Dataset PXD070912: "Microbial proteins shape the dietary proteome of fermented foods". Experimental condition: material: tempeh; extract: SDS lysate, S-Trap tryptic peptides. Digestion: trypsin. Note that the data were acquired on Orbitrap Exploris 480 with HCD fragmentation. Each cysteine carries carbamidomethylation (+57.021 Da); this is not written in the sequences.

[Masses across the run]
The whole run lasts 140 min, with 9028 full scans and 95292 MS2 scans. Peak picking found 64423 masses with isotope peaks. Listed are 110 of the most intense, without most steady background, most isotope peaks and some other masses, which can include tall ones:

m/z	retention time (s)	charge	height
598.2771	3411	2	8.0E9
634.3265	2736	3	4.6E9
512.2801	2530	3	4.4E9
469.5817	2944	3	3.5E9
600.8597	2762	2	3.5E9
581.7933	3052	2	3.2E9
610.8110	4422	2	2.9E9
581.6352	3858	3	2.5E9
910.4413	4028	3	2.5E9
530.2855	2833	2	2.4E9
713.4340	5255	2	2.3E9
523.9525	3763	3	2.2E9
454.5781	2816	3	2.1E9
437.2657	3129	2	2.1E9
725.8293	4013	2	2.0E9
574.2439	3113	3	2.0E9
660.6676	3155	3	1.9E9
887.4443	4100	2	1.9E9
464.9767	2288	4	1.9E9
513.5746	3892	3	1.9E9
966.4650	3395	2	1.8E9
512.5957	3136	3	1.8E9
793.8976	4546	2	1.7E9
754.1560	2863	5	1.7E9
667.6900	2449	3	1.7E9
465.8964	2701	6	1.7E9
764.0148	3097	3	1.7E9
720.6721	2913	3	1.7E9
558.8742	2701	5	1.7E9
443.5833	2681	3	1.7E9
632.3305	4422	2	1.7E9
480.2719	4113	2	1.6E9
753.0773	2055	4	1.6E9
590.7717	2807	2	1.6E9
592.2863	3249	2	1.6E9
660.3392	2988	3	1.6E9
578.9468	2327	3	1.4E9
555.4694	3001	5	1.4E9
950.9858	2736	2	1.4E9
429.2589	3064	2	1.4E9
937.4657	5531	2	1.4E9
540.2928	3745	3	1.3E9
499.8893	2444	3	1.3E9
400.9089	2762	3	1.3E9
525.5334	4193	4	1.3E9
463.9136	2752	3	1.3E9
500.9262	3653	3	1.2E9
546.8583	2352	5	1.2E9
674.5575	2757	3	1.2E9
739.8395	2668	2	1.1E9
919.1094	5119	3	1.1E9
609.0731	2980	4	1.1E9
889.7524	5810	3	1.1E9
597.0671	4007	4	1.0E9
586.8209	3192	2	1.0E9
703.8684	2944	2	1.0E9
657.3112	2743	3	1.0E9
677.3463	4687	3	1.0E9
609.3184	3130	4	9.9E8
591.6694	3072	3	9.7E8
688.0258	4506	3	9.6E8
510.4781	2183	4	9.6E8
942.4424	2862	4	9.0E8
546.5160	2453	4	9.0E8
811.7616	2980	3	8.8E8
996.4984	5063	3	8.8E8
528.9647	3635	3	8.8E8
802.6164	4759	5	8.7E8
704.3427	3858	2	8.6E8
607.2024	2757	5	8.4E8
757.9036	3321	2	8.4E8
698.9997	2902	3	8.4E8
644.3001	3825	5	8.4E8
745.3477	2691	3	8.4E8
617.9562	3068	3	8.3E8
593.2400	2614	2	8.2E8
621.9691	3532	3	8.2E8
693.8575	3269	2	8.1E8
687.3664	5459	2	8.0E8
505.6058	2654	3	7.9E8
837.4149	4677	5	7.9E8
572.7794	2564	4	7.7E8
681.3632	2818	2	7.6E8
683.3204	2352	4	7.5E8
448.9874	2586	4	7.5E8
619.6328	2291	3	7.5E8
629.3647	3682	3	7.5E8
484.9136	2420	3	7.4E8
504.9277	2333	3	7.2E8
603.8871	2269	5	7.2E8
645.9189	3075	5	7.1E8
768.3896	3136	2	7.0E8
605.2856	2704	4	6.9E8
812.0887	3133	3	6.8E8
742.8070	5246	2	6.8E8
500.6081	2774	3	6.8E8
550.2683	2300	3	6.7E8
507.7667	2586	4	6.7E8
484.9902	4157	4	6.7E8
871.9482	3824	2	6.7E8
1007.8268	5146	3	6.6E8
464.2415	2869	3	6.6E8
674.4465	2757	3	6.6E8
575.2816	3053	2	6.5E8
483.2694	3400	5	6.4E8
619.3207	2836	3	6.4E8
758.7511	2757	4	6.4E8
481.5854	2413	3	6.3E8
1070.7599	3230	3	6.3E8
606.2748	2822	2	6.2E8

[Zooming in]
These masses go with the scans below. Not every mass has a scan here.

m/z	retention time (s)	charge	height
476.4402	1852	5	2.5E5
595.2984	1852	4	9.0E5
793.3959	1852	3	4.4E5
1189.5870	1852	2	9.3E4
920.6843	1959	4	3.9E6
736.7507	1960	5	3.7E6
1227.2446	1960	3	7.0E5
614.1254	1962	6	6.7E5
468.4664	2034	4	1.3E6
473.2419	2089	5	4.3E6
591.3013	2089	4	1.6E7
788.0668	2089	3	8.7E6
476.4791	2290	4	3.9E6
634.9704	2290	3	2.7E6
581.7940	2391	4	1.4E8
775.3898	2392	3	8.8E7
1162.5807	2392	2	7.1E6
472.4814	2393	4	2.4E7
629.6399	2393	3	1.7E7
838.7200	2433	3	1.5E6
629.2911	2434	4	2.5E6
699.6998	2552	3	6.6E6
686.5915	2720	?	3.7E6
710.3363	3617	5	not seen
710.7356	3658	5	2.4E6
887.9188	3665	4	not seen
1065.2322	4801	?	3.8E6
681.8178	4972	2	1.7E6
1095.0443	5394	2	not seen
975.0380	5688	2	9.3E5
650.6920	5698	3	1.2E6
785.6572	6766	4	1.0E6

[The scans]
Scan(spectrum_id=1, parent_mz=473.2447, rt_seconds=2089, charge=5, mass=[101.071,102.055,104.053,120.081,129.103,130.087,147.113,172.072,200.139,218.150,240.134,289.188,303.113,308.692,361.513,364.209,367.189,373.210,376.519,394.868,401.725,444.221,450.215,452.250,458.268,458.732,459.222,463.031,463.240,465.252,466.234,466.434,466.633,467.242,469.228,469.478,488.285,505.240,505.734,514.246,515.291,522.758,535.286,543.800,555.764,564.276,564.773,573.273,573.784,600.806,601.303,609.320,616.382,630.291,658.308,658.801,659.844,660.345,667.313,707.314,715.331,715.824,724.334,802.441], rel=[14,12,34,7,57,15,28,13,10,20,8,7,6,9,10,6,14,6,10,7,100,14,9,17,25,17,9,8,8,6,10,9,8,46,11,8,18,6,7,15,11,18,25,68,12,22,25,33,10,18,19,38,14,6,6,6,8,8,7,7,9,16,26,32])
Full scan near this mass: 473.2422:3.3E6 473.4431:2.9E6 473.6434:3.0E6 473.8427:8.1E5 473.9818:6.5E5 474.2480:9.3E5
Explained peaks: 147.113 (y1), 218.150 (y2), 289.188 (y3), 488.285 (y5), 616.382 (y6), 308.692 (y6^2), 802.441 (y8), 401.725 (y8^2), 458.268 (y9^2), 515.291 (y10^2), 543.800 (y11^2), 609.320 (y12^2), 659.844 (y13^2), 444.221 (b4), 458.732 (b8^2), 522.758 (b9^2), 667.313 (b12^2), 724.334 (b13^2), 129.103 (y1-18), 130.087 (y1-17), 200.139 (y2-18), 364.209 (y7-18^2), 535.286 (y11-17^2), 600.806 (y12-17^2), 450.215 (b8-17^2), 514.246 (b9-17^2), 564.276 (b10-18^2), 564.773 (b10-17^2), 630.291 (b11-17^2), 658.308 (b12-18^2), 658.801 (b12-17^2), 715.331 (b13-18^2), 715.824 (b13-17^2), 172.072 (internal-GN), 303.113 (internal-MGN), 101.071 (immonium Q), 102.055 (immonium E), 104.053 (immonium M), 601.303 (y12-17^2 M+1), 660.345 (y13^2 M+1)
Peptide: GRTEEKTNQTMGNIGEKAQAAK (firm)

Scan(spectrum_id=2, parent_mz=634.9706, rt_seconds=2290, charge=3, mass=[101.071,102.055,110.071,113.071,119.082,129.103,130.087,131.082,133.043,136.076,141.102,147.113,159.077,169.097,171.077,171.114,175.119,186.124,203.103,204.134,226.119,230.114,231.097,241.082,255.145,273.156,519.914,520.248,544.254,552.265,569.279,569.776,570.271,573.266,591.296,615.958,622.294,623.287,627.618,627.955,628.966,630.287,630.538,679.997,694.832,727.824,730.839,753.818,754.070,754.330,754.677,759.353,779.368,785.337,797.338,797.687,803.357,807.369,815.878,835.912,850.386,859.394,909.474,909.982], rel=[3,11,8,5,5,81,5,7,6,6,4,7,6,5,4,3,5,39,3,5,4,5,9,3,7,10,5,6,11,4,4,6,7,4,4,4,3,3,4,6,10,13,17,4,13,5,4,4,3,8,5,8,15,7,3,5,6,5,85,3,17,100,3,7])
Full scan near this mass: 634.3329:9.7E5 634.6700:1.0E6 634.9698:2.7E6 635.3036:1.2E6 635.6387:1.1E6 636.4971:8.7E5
Explained peaks: 175.119 (y1), 552.265 (y8^2), 694.832 (y11^2), 759.353 (y12^2), 815.878 (y13^2), 544.254 (y13^3), 859.394 (y14^2), 573.266 (y14^3), 186.124 (b2), 273.156 (b3), 807.369 (y13-17^2), 850.386 (y14-18^2), 169.097 (b2-17), 255.145 (b3-18), 628.966 (prec-18^3), 101.071 (immonium Q), 102.055 (immonium E)
Peptide: GKSP(+15.99)EGVEWEQEEARR (tentative)

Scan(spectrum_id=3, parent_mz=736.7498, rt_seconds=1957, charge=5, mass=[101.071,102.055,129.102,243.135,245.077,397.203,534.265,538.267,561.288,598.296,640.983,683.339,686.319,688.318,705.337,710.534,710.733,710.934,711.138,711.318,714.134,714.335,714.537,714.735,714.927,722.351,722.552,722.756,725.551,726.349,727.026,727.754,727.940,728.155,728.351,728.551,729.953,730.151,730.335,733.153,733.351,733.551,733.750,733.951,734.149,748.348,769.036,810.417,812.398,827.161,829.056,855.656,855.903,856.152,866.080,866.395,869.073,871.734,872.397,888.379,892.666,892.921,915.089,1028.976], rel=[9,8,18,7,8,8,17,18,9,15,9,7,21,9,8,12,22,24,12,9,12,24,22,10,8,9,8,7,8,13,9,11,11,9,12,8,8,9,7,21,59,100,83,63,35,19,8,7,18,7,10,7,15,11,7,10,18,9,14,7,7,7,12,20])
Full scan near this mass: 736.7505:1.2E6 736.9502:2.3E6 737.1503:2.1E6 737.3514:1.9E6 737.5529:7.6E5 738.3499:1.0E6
Explained peaks: 561.288 (y5), 538.267 (y9^2), 688.318 (y12^2), 1028.976 (y18^2), 686.319 (y18^3), 829.056 (y22^3), 871.734 (y23^3), 810.417 (b7), 534.265 (b9^2), 598.296 (b10^2), 748.348 (b13^2), 812.398 (b14^2), 683.339 (b18^3), 726.349 (b19^3), 769.036 (b20^3), 869.073 (b23^3), 243.135 (y2-18), 872.397 (y15-17^2), 397.203 (b7-17^2), 733.153 (prec-18^5), 733.351 (prec-17^5), 101.071 (immonium Q), 102.055 (immonium E), 733.551 (prec-17^5 M+1), 733.750 (prec-17^5 M+2), 733.951 (prec-17^5 M+3)
Peptide: NRDKPAQQEQGQDKPAQQEQGQDEQEKGKDEL (good)

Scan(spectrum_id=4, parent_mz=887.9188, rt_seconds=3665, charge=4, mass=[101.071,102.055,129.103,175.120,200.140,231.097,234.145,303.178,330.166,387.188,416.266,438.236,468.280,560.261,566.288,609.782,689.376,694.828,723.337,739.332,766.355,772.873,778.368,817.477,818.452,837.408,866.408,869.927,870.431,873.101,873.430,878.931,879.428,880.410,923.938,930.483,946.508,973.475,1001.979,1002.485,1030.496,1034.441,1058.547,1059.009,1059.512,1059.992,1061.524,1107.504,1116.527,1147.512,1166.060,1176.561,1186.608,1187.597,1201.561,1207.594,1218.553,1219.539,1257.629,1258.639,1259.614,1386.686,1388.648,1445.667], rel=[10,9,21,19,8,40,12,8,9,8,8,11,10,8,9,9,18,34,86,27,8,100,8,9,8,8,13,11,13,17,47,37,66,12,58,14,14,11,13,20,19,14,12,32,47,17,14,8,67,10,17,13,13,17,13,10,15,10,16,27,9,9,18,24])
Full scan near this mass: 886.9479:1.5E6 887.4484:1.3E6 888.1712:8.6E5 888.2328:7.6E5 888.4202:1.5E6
Explained peaks: 175.120 (y1), 468.280 (y3), 923.938 (y16^2), 973.475 (y17^2), 1001.979 (y18^2), 1030.496 (y19^2), 1059.009 (y20^2), 1116.527 (y21^2), 1166.060 (y22^2), 1201.561 (y23^2), 387.188 (b3), 1034.441 (b10), 1147.512 (b11), 1218.553 (b12), 609.782 (b12^2), 566.288 (y4-17), 879.428 (y15-18^2), 1107.504 (y21-18^2), 102.055 (a1), 101.071 (immonium Q), 1002.485 (y18^2 M+1), 1059.512 (y20^2 M+1)
Peptide: EKETN(+0.98)GDTTGIAVDGGGVAGSTQVIAEEDYDHRR (fair)

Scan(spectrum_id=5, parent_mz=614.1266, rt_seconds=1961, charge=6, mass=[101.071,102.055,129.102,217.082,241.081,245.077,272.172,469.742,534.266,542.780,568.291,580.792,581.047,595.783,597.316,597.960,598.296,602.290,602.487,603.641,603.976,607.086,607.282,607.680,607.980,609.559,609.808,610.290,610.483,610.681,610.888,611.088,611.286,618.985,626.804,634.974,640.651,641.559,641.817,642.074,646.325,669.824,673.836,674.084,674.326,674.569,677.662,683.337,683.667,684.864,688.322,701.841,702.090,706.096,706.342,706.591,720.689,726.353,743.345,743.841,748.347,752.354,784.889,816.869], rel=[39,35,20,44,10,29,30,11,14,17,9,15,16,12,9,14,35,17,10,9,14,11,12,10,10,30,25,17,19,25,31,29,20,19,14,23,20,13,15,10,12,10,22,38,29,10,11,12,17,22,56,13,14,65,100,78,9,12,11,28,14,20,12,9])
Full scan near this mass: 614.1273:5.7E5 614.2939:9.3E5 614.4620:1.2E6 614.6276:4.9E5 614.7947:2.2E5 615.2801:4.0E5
The same neutral mass as scan 3, at another charge and at about the same time. The peaks in common include scan 3's b9^2, b10^2, b13^2, b18^3, b19^3 and y12^2.
Explained peaks: 595.783 (y10^2), 688.322 (y12^2), 752.354 (y13^2), 816.869 (y14^2), 469.742 (b8^2), 534.266 (b9^2), 598.296 (b10^2), 626.804 (b11^2), 748.347 (b13^2), 597.960 (b16^3), 640.651 (b17^3), 683.337 (b18^3), 726.353 (b19^3), 743.345 (y13-18^2), 743.841 (y13-17^2), 611.286 (prec-17^6), 101.071 (immonium Q), 102.055 (immonium E), 683.667 (b18^3 M+1)
Peptide: NRDKPAQQEQGQDKPAQQEQGQDEQEKGKDEL (good)

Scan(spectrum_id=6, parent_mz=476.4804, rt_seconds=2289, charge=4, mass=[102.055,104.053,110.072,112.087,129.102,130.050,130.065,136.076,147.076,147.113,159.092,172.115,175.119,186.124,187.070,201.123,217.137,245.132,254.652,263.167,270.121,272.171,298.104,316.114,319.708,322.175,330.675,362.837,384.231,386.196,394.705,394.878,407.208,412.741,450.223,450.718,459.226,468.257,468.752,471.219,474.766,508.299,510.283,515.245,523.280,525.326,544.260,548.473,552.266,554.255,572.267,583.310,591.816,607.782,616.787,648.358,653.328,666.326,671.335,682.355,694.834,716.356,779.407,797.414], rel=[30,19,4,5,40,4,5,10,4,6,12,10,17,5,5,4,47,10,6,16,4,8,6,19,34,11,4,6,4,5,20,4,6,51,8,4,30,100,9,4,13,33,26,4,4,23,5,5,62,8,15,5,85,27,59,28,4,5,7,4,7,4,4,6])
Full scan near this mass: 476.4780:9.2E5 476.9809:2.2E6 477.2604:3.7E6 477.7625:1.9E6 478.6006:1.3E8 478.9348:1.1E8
Explained peaks: 175.119 (y1), 330.675 (y5^2), 394.705 (y6^2), 459.226 (y7^2), 552.266 (y8^2), 616.787 (y9^2), 666.326 (y10^2), 694.834 (y11^2), 186.124 (b2), 515.245 (b5), 572.267 (b6), 671.335 (b7), 450.223 (y7-18^2), 607.782 (y9-18^2), 554.255 (b6-18), 653.328 (b7-18), 102.055 (immonium E), 112.087 (immonium R-17), 159.092 (immonium W)
Peptide: GKSP(+15.99)EGVEWEQEEARR (fair)

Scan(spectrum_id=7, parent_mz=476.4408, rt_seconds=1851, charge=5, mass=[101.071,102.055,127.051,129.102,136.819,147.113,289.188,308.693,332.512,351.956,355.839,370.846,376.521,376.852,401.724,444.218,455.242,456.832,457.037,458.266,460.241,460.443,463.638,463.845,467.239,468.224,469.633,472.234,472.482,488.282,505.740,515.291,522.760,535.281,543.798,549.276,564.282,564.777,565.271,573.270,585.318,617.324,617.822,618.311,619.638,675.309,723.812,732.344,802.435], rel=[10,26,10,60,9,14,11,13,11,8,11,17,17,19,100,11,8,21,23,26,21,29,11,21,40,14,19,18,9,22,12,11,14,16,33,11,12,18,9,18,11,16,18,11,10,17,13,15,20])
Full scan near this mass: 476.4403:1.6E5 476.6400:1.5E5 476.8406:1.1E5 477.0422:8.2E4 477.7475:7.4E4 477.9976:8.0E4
Compared with scan 1, this peptide measures about 15.98 Da heavier. Shared peaks include scan 1's y3, y5, y6^2, y8, y8^2, y9^2, y10^2 and y11^2. Moved by the same mass, divided by the ion's charge: that scan's b12^2 to 675.309, y12^2 to 617.324.
Explained peaks: 147.113 (y1), 289.188 (y3), 488.282 (y5), 308.693 (y6^2), 802.435 (y8), 401.724 (y8^2), 458.266 (y9^2), 515.291 (y10^2), 543.798 (y11^2), 617.324 (y12^2), 444.218 (b4), 573.270 (b5), 522.760 (b9^2), 675.309 (b12^2), 732.344 (b13^2), 129.102 (y1-18), 535.281 (y11-17^2), 585.318 (y12-64^2), 564.282 (b10-18^2), 564.777 (b10-17^2), 723.812 (b13-17^2), 463.638 (prec-64^5), 101.071 (immonium Q), 102.055 (immonium E), 617.822 (y12^2 M+1)
Peptide: GRTEEKTNQTM(+15.99)GNIGEKAQAAK (firm)

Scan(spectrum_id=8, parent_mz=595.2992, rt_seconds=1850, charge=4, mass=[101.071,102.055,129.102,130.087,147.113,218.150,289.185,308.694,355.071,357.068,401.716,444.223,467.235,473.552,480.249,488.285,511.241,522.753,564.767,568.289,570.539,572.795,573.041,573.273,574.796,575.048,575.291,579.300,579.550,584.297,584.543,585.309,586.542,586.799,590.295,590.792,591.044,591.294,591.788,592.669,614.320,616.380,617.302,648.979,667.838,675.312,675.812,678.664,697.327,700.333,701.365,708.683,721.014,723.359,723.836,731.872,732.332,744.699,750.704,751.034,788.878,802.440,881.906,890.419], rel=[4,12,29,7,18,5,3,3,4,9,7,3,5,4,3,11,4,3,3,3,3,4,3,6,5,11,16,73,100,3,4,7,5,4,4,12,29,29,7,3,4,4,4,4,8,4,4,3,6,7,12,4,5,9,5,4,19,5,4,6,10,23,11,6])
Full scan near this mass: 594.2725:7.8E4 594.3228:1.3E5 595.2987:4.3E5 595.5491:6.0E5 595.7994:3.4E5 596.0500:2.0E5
The same neutral mass as scan 7, in a different charge state and at about the same time. The peaks in common include that scan's b9^2, b12^2, b13^2, y1, y3, y5, y6^2 and y8.
Explained peaks: 147.113 (y1), 218.150 (y2), 289.185 (y3), 488.285 (y5), 616.380 (y6), 308.694 (y6^2), 802.440 (y8), 667.838 (y13^2), 731.872 (y14^2), 444.223 (b4), 573.273 (b5), 701.365 (b6), 522.753 (b9^2), 675.312 (b12^2), 732.332 (b13^2), 788.878 (b14^2), 881.906 (b16^2), 697.327 (b19^3), 721.014 (b20^3), 744.699 (b21^3), 129.102 (y1-18), 130.087 (y1-17), 723.359 (y14-17^2), 564.767 (b10-17^2), 579.300 (prec-64^4), 590.792 (prec-18^4), 591.044 (prec-17^4), 101.071 (immonium Q), 102.055 (immonium E), 579.550 (prec-64^4 M+1), 591.294 (prec-17^4 M+1), 675.812 (b12^2 M+1)
Peptide: GRTEEKTNQTM(+15.99)GNIGEKAQAAK (firm)

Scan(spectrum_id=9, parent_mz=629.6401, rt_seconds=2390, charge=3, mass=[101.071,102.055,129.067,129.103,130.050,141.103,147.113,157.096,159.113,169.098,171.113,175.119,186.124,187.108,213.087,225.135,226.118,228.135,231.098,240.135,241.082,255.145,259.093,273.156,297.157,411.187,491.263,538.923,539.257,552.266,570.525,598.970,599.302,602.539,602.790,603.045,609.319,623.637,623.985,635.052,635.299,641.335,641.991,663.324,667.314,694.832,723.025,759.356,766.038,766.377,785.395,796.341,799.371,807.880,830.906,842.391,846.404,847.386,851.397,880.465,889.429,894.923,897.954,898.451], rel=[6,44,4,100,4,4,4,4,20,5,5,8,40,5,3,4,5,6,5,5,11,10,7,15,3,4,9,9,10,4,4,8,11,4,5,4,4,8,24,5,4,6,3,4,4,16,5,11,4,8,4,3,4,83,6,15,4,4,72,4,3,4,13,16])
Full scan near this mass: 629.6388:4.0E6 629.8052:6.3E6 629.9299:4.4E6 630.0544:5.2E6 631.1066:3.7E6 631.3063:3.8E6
Explained peaks: 175.119 (y1), 552.266 (y8^2), 694.832 (y11^2), 759.356 (y12^2), 807.880 (y13^2), 538.923 (y13^3), 851.397 (y14^2), 186.124 (b2), 273.156 (b3), 799.371 (y13-17^2), 842.391 (y14-18^2), 169.098 (b2-17), 255.145 (b3-18), 766.377 (b8-18), 623.637 (prec-18^3), 129.103 (internal-GV-28), 157.096 (internal-GV), 231.098 (internal-EE-28), 241.082 (internal-EE-18), 259.093 (internal-EE), 101.071 (immonium Q), 102.055 (immonium E), 539.257 (y13^3 M+1)
Peptide: GKSPEGVEWEQEEARR (good)

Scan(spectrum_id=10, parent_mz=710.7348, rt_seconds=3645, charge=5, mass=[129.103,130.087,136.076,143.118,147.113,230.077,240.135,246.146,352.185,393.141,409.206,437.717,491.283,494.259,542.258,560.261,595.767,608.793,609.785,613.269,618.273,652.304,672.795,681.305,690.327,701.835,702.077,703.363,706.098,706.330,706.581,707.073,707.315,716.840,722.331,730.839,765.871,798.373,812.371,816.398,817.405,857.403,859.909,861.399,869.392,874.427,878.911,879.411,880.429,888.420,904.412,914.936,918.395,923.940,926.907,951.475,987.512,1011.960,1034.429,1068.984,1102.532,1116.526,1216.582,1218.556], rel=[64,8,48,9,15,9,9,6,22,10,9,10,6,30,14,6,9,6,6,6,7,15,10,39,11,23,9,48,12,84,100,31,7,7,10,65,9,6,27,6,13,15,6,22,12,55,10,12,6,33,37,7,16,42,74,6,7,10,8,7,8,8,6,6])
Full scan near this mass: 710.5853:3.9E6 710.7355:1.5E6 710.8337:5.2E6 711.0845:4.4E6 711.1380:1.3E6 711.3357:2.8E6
Explained peaks: 861.399 (y6), 595.767 (y9^2), 652.304 (y10^2), 701.835 (y11^2), 765.871 (y12^2), 816.398 (y13^2), 859.909 (y14^2), 888.420 (y15^2), 923.940 (y16^2), 706.330 (y20^3), 1116.526 (y21^2), 1034.429 (b10), 1218.556 (b12), 609.785 (b12^2), 716.840 (b14^2), 879.411 (y15-18^2), 914.936 (y16-18^2), 240.135 (b2-18), 878.911 (b19-17^2), 230.077 (internal-DGG), 136.076 (immonium Y)
Peptide: EKETN(+0.98)GDTTGIAVDGGGVAGSTQVIAEEDYDHRR as its M+1 isotope (good)

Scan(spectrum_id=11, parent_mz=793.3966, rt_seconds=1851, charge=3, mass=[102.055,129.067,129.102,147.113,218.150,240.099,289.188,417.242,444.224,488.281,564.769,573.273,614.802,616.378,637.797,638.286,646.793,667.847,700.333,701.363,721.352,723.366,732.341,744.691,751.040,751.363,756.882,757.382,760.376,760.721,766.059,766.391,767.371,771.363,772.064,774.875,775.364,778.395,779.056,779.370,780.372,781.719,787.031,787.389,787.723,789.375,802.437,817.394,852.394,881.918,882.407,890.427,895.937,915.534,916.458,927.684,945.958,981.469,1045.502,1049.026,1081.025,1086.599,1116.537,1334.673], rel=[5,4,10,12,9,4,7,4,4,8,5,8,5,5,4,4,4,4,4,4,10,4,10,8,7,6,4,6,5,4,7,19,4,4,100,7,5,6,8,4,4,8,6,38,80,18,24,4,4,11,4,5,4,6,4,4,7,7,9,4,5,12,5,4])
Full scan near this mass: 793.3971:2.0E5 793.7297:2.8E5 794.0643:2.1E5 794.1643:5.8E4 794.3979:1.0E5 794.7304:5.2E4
The same neutral mass as scan 8, in a different charge state and at about the same time. Recurring here: scan 8's b16^2, y1, y2, y3, y5, y6, y8 and y13^2.
Explained peaks: 147.113 (y1), 218.150 (y2), 289.188 (y3), 417.242 (y4), 488.281 (y5), 616.378 (y6), 802.437 (y8), 915.534 (y9), 1086.599 (y11), 1334.673 (y13), 667.847 (y13^2), 444.224 (b4), 573.273 (b5), 701.363 (b6), 916.458 (b8), 646.793 (b11^2), 732.341 (b13^2), 817.394 (b15^2), 881.918 (b16^2), 945.958 (b17^2), 981.469 (b18^2), 1045.502 (b19^2), 1081.025 (b20^2), 1116.537 (b21^2), 129.102 (y1-18), 723.366 (y14-17^2), 564.769 (b10-17^2), 637.797 (b11-18^2), 638.286 (b11-17^2), 780.372 (b14-17^2), 772.064 (prec-64^3), 787.389 (prec-18^3), 787.723 (prec-17^3), 102.055 (immonium E)
Peptide: GRTEEKTNQTM(+15.99)GNIGEKAQAAK (firm)

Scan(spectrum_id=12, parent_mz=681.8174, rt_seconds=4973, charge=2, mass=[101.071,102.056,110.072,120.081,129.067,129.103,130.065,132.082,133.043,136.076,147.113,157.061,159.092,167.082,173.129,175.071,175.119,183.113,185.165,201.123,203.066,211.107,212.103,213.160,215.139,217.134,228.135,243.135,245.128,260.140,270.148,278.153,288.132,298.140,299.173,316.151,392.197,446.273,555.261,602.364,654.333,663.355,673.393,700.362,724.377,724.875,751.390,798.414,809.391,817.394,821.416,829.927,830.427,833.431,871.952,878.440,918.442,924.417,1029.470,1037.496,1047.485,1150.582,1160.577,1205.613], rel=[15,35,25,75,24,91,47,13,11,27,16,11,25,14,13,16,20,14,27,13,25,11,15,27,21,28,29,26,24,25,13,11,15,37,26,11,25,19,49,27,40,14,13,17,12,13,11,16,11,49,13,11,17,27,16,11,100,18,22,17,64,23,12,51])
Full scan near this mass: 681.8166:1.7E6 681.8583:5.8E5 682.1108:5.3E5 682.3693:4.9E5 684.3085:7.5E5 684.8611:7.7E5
Explained peaks: 147.113 (y1), 278.153 (y2), 392.197 (y3), 555.261 (y4), 654.333 (y5), 817.394 (y6), 918.442 (y7), 1047.485 (y8), 1160.577 (y9), 203.066 (b2), 316.151 (b3), 129.103 (y1-18), 1029.470 (y8-18), 298.140 (b3-18), 175.071 (a2), 102.056 (immonium E), 136.076 (immonium Y)
Peptide: N(+0.98)SLETYVYNMK (firm)

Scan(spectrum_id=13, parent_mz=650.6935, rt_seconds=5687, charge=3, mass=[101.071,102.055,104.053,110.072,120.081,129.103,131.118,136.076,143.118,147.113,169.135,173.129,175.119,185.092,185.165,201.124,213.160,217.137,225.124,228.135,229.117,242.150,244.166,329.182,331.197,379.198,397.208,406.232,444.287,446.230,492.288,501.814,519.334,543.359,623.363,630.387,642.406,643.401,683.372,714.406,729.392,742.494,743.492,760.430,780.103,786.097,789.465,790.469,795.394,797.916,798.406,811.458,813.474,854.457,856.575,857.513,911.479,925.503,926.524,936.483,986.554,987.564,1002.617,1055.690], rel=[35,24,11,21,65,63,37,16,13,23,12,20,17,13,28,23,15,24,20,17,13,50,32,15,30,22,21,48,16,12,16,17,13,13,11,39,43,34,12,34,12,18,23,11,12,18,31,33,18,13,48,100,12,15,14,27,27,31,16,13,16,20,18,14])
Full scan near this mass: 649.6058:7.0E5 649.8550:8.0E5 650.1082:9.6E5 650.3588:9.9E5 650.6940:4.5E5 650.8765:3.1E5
Explained peaks: 147.113 (y1), 714.406 (y6), 811.458 (y7), 406.232 (y7^2), 925.503 (y8), 213.160 (b2), 683.372 (b6), 798.406 (b7), 911.479 (b8), 129.103 (y1-18), 185.165 (a2), 101.071 (immonium Q), 102.055 (immonium E)
Peptide: VLQNDIDLLNPPVELEK as its M+1 isotope (firm)

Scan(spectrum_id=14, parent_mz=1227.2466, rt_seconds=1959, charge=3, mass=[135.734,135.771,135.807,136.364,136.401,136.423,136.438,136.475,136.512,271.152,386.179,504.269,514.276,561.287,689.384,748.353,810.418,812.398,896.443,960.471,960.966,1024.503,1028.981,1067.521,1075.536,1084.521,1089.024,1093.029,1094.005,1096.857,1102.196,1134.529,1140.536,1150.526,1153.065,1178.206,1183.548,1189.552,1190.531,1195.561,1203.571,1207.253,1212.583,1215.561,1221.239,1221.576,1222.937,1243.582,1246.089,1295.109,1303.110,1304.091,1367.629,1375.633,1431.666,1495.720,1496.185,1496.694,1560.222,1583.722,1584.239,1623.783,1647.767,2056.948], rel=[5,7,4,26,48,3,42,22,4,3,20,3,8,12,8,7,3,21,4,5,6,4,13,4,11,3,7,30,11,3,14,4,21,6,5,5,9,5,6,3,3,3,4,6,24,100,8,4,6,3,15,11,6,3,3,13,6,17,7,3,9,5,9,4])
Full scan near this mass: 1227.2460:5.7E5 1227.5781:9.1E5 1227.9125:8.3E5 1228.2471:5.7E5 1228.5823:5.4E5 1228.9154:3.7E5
Same neutral mass as scan 3, in a different charge state and at about the same time. The peaks in common include scan 3's b7, b13^2, b14^2, y5 and y18^2.
Explained peaks: 504.269 (y4), 561.287 (y5), 689.384 (y6), 1075.536 (y9), 1375.633 (y12), 2056.948 (y18), 1028.981 (y18^2), 1093.029 (y19^2), 1150.526 (y20^2), 1583.722 (y28^2), 1647.767 (y29^2), 271.152 (b2), 386.179 (b3), 514.276 (b4), 810.418 (b7), 1067.521 (b9), 1195.561 (b10), 748.353 (b13^2), 1623.783 (b14), 812.398 (b14^2), 896.443 (b16^2), 960.471 (b17^2), 1024.503 (b18^2), 1089.024 (b19^2), 1153.065 (b20^2), 1303.110 (b23^2), 1367.629 (b24^2), 1431.666 (b25^2), 1496.185 (b26^2), 1560.222 (b27^2), 1084.521 (y19-17^2), 1221.239 (prec-18^3), 1221.576 (prec-17^3), 960.966 (b17^2 M+1), 1496.694 (b26^2 M+1)
Peptide: NRDKPAQQEQGQDKPAQQEQGQDEQEKGKDEL (firm)

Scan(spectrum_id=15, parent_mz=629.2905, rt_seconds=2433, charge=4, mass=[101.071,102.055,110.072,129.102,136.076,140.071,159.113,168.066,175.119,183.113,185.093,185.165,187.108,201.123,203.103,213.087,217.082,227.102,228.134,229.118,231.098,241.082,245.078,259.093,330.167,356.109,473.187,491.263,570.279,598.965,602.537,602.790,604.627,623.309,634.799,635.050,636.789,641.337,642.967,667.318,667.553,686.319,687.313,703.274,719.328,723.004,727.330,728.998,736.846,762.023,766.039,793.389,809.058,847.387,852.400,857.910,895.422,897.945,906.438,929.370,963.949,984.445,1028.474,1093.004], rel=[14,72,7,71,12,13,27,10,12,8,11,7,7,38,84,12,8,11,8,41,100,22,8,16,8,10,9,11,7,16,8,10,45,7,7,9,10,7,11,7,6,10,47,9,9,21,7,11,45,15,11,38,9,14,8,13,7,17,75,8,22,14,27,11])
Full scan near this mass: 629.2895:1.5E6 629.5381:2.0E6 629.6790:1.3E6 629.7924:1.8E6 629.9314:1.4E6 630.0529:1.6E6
Explained peaks: 175.119 (y1), 719.328 (y5), 847.387 (y6), 984.445 (y7), 636.789 (y9^2), 687.313 (y10^2), 736.846 (y11^2), 793.389 (y12^2), 857.910 (y13^2), 906.438 (y14^2), 604.627 (y14^3), 963.949 (y15^2), 642.967 (y15^3), 1028.474 (y16^2), 1093.004 (y17^2), 728.998 (y17^3), 762.023 (y18^3), 231.098 (b2), 330.167 (b3), 703.274 (b6), 929.370 (b8), 213.087 (b2-18), 203.103 (a2), 183.113 (internal-VT-18), 201.123 (internal-VT), 217.082 (internal-ED-28), 227.102 (internal-PE), 229.118 (internal-EV), 241.082 (internal-EE-18), 245.078 (internal-ED), 259.093 (internal-EE), 473.187 (internal-VEED), 101.071 (immonium Q), 102.055 (immonium E), 110.072 (immonium H)
Peptide: TEVEEDPELVTCKHQCQQQR (firm)

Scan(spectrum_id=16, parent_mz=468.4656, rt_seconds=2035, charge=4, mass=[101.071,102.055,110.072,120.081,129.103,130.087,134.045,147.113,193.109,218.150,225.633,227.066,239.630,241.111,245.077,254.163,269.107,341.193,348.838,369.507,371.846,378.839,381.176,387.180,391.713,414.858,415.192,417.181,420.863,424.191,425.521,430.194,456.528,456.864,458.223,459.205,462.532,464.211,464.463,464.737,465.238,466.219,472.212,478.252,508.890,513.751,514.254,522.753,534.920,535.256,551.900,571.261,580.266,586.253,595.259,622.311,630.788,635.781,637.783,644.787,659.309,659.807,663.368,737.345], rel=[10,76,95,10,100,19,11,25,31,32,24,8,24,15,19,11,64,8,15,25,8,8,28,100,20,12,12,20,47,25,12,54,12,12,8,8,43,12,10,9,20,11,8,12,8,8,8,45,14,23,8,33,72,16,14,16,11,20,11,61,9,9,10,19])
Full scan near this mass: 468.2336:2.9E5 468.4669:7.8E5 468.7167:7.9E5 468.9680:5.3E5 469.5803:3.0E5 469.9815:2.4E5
Explained peaks: 147.113 (y1), 218.150 (y2), 737.345 (y6), 466.219 (y8^2), 595.259 (y10^2), 659.309 (y11^2), 534.920 (y14^3), 269.107 (b2), 378.839 (b10^3), 417.181 (b11^3), 508.890 (b13^3), 551.900 (b14^3), 129.103 (y1-18), 130.087 (y1-17), 458.223 (y4-17), 586.253 (y10-18^2), 241.111 (a2), 464.211 (prec-17^4), 101.071 (immonium Q), 102.055 (immonium E), 110.072 (immonium H), 120.081 (immonium F), 464.463 (prec-17^4 M+1), 535.256 (y14^3 M+1), 659.807 (y11^2 M+1)
Peptide: HMPSTKEEGHDFQEAK (firm)

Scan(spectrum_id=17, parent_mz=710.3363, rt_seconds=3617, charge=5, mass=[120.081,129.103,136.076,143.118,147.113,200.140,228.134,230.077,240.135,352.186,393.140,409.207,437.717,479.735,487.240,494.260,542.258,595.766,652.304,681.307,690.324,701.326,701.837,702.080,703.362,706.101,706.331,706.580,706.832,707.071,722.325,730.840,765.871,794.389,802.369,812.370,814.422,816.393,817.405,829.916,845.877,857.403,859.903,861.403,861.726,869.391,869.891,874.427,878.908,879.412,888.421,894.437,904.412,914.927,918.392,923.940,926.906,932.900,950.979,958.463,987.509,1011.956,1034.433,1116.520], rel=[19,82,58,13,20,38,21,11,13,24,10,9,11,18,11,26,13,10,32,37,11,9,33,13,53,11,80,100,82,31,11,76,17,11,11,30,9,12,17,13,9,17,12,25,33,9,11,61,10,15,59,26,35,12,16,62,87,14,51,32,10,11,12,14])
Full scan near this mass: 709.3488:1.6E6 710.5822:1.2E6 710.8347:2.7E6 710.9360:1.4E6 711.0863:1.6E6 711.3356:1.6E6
Explained peaks: 861.403 (y6), 595.766 (y9^2), 652.304 (y10^2), 701.837 (y11^2), 765.871 (y12^2), 816.393 (y13^2), 859.903 (y14^2), 888.421 (y15^2), 923.940 (y16^2), 706.331 (y20^3), 1116.520 (y21^2), 879.412 (y15-18^2), 914.927 (y16-18^2), 240.135 (b2-18), 228.134 (internal-GVA), 230.077 (internal-DGG), 136.076 (immonium Y)
Peptide: EKETNGDTTGIAVDGGGVAGSTQVIAEEDYDHRR (good)
Probable second peptide in the scan: KEYDRIYDYDVYNDLGNPDKSEK (4+), giving 147.113 (y1), 703.362 (y6), 817.405 (y7), 874.427 (y8), 987.509 (y9)

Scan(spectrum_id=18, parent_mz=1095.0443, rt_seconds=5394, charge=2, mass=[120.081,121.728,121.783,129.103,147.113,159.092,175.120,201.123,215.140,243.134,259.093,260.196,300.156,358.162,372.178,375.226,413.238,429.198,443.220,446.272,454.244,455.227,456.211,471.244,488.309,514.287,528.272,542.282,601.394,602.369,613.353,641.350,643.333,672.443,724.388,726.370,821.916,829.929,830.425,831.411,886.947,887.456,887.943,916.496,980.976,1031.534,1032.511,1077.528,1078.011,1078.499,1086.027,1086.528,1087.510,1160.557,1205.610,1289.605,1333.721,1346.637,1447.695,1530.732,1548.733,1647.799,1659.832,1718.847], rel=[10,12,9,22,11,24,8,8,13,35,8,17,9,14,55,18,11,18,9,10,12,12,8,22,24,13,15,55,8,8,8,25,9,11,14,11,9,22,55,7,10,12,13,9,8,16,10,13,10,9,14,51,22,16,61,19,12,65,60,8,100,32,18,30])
Explained peaks: 147.113 (y1), 260.196 (y2), 375.226 (y3), 488.309 (y4), 601.394 (y5), 916.496 (y8), 1031.534 (y9), 1160.557 (y10), 1289.605 (y11), 1346.637 (y12), 1447.695 (y13), 1548.733 (y14), 1647.799 (y15), 1718.847 (y16), 243.134 (b2), 372.178 (b3), 471.244 (b4), 542.282 (b5), 641.350 (b6), 129.103 (y1-18), 1530.732 (y14-18), 724.388 (b7-18), 215.140 (a2), 514.287 (a5), 613.353 (a6), 1086.027 (prec-18^2), 1086.528 (prec-17^2), 201.123 (internal-VT), 259.093 (internal-EE), 300.156 (internal-EVA), 358.162 (internal-EEV), 413.238 (internal-DAIL), 429.198 (internal-EEVA)
Peptide: LEEVAVTTGEEDEDAILDLK (firm)

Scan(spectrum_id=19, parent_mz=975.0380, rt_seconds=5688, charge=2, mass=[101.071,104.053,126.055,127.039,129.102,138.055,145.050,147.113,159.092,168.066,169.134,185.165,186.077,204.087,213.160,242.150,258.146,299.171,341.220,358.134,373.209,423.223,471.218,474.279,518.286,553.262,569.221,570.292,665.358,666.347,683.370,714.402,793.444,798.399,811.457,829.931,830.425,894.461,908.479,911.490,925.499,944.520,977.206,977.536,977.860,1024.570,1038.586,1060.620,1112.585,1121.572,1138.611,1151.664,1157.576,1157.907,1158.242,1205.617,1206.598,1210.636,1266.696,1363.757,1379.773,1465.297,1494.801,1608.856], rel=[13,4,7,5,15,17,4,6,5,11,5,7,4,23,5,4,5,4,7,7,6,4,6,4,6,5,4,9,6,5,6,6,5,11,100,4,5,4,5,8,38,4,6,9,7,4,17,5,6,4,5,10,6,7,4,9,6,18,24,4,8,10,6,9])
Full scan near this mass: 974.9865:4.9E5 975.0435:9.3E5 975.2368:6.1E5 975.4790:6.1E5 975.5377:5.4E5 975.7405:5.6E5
Explained peaks: 147.113 (y1), 518.286 (y4), 714.402 (y6), 811.457 (y7), 925.499 (y8), 1038.586 (y9), 1151.664 (y10), 1266.696 (y11), 1379.773 (y12), 1494.801 (y13), 1608.856 (y14), 213.160 (b2), 341.220 (b3), 570.292 (b5), 683.370 (b6), 798.399 (b7), 911.490 (b8), 1024.570 (b9), 1138.611 (b10), 129.102 (y1-18), 258.146 (y2-18), 793.444 (y7-18), 908.479 (y8-17), 553.262 (b5-17), 665.358 (b6-18), 666.347 (b6-17), 894.461 (b8-17), 1121.572 (b10-17), 185.165 (a2), 242.150 (internal-LQ), 358.134 (internal-QND), 423.223 (internal-PPVE), 471.218 (internal-LQND), 101.071 (immonium Q)
Peptide: VLQNDIDLLNPPVELEK (firm)

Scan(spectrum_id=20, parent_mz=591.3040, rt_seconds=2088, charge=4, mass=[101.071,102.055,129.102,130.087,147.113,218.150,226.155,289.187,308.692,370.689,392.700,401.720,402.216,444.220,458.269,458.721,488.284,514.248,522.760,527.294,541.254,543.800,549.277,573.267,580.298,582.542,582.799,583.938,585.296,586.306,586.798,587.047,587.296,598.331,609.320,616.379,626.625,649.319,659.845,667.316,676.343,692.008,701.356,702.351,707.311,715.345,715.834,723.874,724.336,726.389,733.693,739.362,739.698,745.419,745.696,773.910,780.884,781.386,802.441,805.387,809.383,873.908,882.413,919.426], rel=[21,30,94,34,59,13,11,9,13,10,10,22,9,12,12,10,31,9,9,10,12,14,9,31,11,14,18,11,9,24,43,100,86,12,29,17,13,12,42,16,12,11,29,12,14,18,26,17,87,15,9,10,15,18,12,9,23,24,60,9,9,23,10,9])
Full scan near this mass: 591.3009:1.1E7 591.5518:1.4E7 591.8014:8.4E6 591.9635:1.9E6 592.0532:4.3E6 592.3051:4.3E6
The same neutral mass as scan 1, at another charge and at about the same time. Shared peaks include scan 1's y6, y6^2, y8, y8^2, y9^2, y11^2, y12^2 and y13^2.
Explained peaks: 147.113 (y1), 218.150 (y2), 289.187 (y3), 488.284 (y5), 616.379 (y6), 308.692 (y6^2), 745.419 (y7), 802.441 (y8), 401.720 (y8^2), 458.269 (y9^2), 543.800 (y11^2), 609.320 (y12^2), 659.845 (y13^2), 723.874 (y14^2), 444.220 (b4), 573.267 (b5), 701.356 (b6), 458.721 (b8^2), 522.760 (b9^2), 667.316 (b12^2), 724.336 (b13^2), 780.884 (b14^2), 809.383 (b15^2), 873.908 (b16^2), 649.319 (b18^3), 692.008 (b19^3), 739.362 (b21^3), 129.102 (y1-18), 130.087 (y1-17), 392.700 (b7-18^2), 514.248 (b9-17^2), 586.798 (prec-18^4), 587.047 (prec-17^4), 101.071 (immonium Q), 102.055 (immonium E), 587.296 (prec-17^4 M+1), 739.698 (b21^3 M+1), 781.386 (b14^2 M+1)
Peptide: GRTEEKTNQTMGNIGEKAQAAK (firm)

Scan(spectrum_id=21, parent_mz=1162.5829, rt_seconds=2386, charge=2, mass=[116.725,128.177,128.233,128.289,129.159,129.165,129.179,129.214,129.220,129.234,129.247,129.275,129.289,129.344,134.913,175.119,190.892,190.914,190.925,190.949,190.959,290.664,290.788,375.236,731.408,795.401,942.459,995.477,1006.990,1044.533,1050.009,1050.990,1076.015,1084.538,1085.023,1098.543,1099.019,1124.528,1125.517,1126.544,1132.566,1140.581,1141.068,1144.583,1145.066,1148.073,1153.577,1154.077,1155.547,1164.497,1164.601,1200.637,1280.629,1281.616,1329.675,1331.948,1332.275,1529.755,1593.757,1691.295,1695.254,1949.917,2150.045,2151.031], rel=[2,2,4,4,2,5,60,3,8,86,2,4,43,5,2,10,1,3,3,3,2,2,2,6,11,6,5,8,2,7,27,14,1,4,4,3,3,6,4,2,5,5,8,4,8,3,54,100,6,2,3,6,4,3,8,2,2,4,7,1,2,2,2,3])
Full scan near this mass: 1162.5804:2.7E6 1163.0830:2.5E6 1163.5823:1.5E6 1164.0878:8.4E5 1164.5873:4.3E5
Explained peaks: 175.119 (y1), 375.236 (y3), 731.408 (y7), 1044.533 (y10), 1200.637 (y11), 1329.675 (y12), 1529.755 (y14), 942.459 (y17^2), 1050.009 (y19^2), 1098.543 (y20^2), 795.401 (b7), 995.477 (b9), 1124.528 (b10), 1280.629 (b11), 1593.757 (b14), 1949.917 (b18), 2150.045 (b20), 1153.577 (prec-18^2), 1154.077 (prec-17^2)
Peptide: KPSQPQEAEERPSEGIGETVR (firm)

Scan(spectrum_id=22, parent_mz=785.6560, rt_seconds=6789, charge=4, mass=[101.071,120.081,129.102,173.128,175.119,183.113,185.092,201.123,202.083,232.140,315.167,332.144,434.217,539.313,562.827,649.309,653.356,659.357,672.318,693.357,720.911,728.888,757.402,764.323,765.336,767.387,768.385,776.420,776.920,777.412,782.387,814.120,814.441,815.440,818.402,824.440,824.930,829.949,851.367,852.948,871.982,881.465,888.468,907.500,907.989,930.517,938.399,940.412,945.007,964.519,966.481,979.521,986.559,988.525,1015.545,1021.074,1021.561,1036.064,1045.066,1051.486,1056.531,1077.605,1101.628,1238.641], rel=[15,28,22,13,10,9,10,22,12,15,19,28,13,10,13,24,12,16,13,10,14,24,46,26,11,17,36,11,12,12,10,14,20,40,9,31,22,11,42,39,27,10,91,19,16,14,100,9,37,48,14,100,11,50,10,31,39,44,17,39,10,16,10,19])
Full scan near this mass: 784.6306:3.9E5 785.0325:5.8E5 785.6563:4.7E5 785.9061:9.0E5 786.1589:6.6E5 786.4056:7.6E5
Explained peaks: 175.119 (y1), 232.140 (y2), 434.217 (y4), 649.309 (y6), 851.367 (y8), 938.399 (y9), 1051.486 (y10), 1056.531 (b10), 824.440 (b15^2), 852.948 (b16^2), 888.468 (b17^2), 945.007 (b18^2), 988.525 (b19^2), 659.357 (b19^3), 1045.066 (b20^2), 653.356 (b6-17), 815.440 (b15-18^2), 979.521 (b19-18^2), 1036.064 (b20-18^2), 173.128 (internal-IS-28), 183.113 (internal-IS-18), 201.123 (internal-IS), 101.071 (immonium Q)
Peptide: IREGTIAAEDILHDIGAISIISSDSQAMGR (good)

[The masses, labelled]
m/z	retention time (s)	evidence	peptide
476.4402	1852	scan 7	GRTEEKTNQTM(+15.99)GNIGEKAQAAK
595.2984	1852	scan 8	GRTEEKTNQTM(+15.99)GNIGEKAQAAK
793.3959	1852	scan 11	GRTEEKTNQTM(+15.99)GNIGEKAQAAK
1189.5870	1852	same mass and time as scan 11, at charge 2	GRTEEKTNQTM(+15.99)GNIGEKAQAAK
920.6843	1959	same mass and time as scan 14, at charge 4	NRDKPAQQEQGQDKPAQQEQGQDEQEKGKDEL
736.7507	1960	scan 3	NRDKPAQQEQGQDKPAQQEQGQDEQEKGKDEL
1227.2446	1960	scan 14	NRDKPAQQEQGQDKPAQQEQGQDEQEKGKDEL
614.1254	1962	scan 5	NRDKPAQQEQGQDKPAQQEQGQDEQEKGKDEL
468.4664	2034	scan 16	HMPSTKEEGHDFQEAK
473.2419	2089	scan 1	GRTEEKTNQTMGNIGEKAQAAK
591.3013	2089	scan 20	GRTEEKTNQTMGNIGEKAQAAK
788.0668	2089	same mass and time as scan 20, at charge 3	GRTEEKTNQTMGNIGEKAQAAK
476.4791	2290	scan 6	GKSP(+15.99)EGVEWEQEEARR (uncertain)
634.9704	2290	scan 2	GKSP(+15.99)EGVEWEQEEARR (only a guess)
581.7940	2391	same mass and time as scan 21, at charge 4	KPSQPQEAEERPSEGIGETVR
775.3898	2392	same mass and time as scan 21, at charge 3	KPSQPQEAEERPSEGIGETVR
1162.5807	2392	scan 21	KPSQPQEAEERPSEGIGETVR
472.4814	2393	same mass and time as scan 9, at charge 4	GKSPEGVEWEQEEARR
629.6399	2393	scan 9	GKSPEGVEWEQEEARR
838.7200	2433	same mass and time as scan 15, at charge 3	TEVEEDPELVTCKHQCQQQR
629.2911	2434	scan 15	TEVEEDPELVTCKHQCQQQR
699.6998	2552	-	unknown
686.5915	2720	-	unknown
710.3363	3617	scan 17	EKETNGDTTGIAVDGGGVAGSTQVIAEEDYDHRR
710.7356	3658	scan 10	EKETN(+0.98)GDTTGIAVDGGGVAGSTQVIAEEDYDHRR as its M+1 isotope
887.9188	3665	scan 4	EKETN(+0.98)GDTTGIAVDGGGVAGSTQVIAEEDYDHRR (uncertain)
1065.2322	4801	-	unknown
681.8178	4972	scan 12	N(+0.98)SLETYVYNMK
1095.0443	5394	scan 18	LEEVAVTTGEEDEDAILDLK
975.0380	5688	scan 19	VLQNDIDLLNPPVELEK
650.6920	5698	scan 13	VLQNDIDLLNPPVELEK as its M+1 isotope
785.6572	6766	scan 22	IREGTIAAEDILHDIGAISIISSDSQAMGR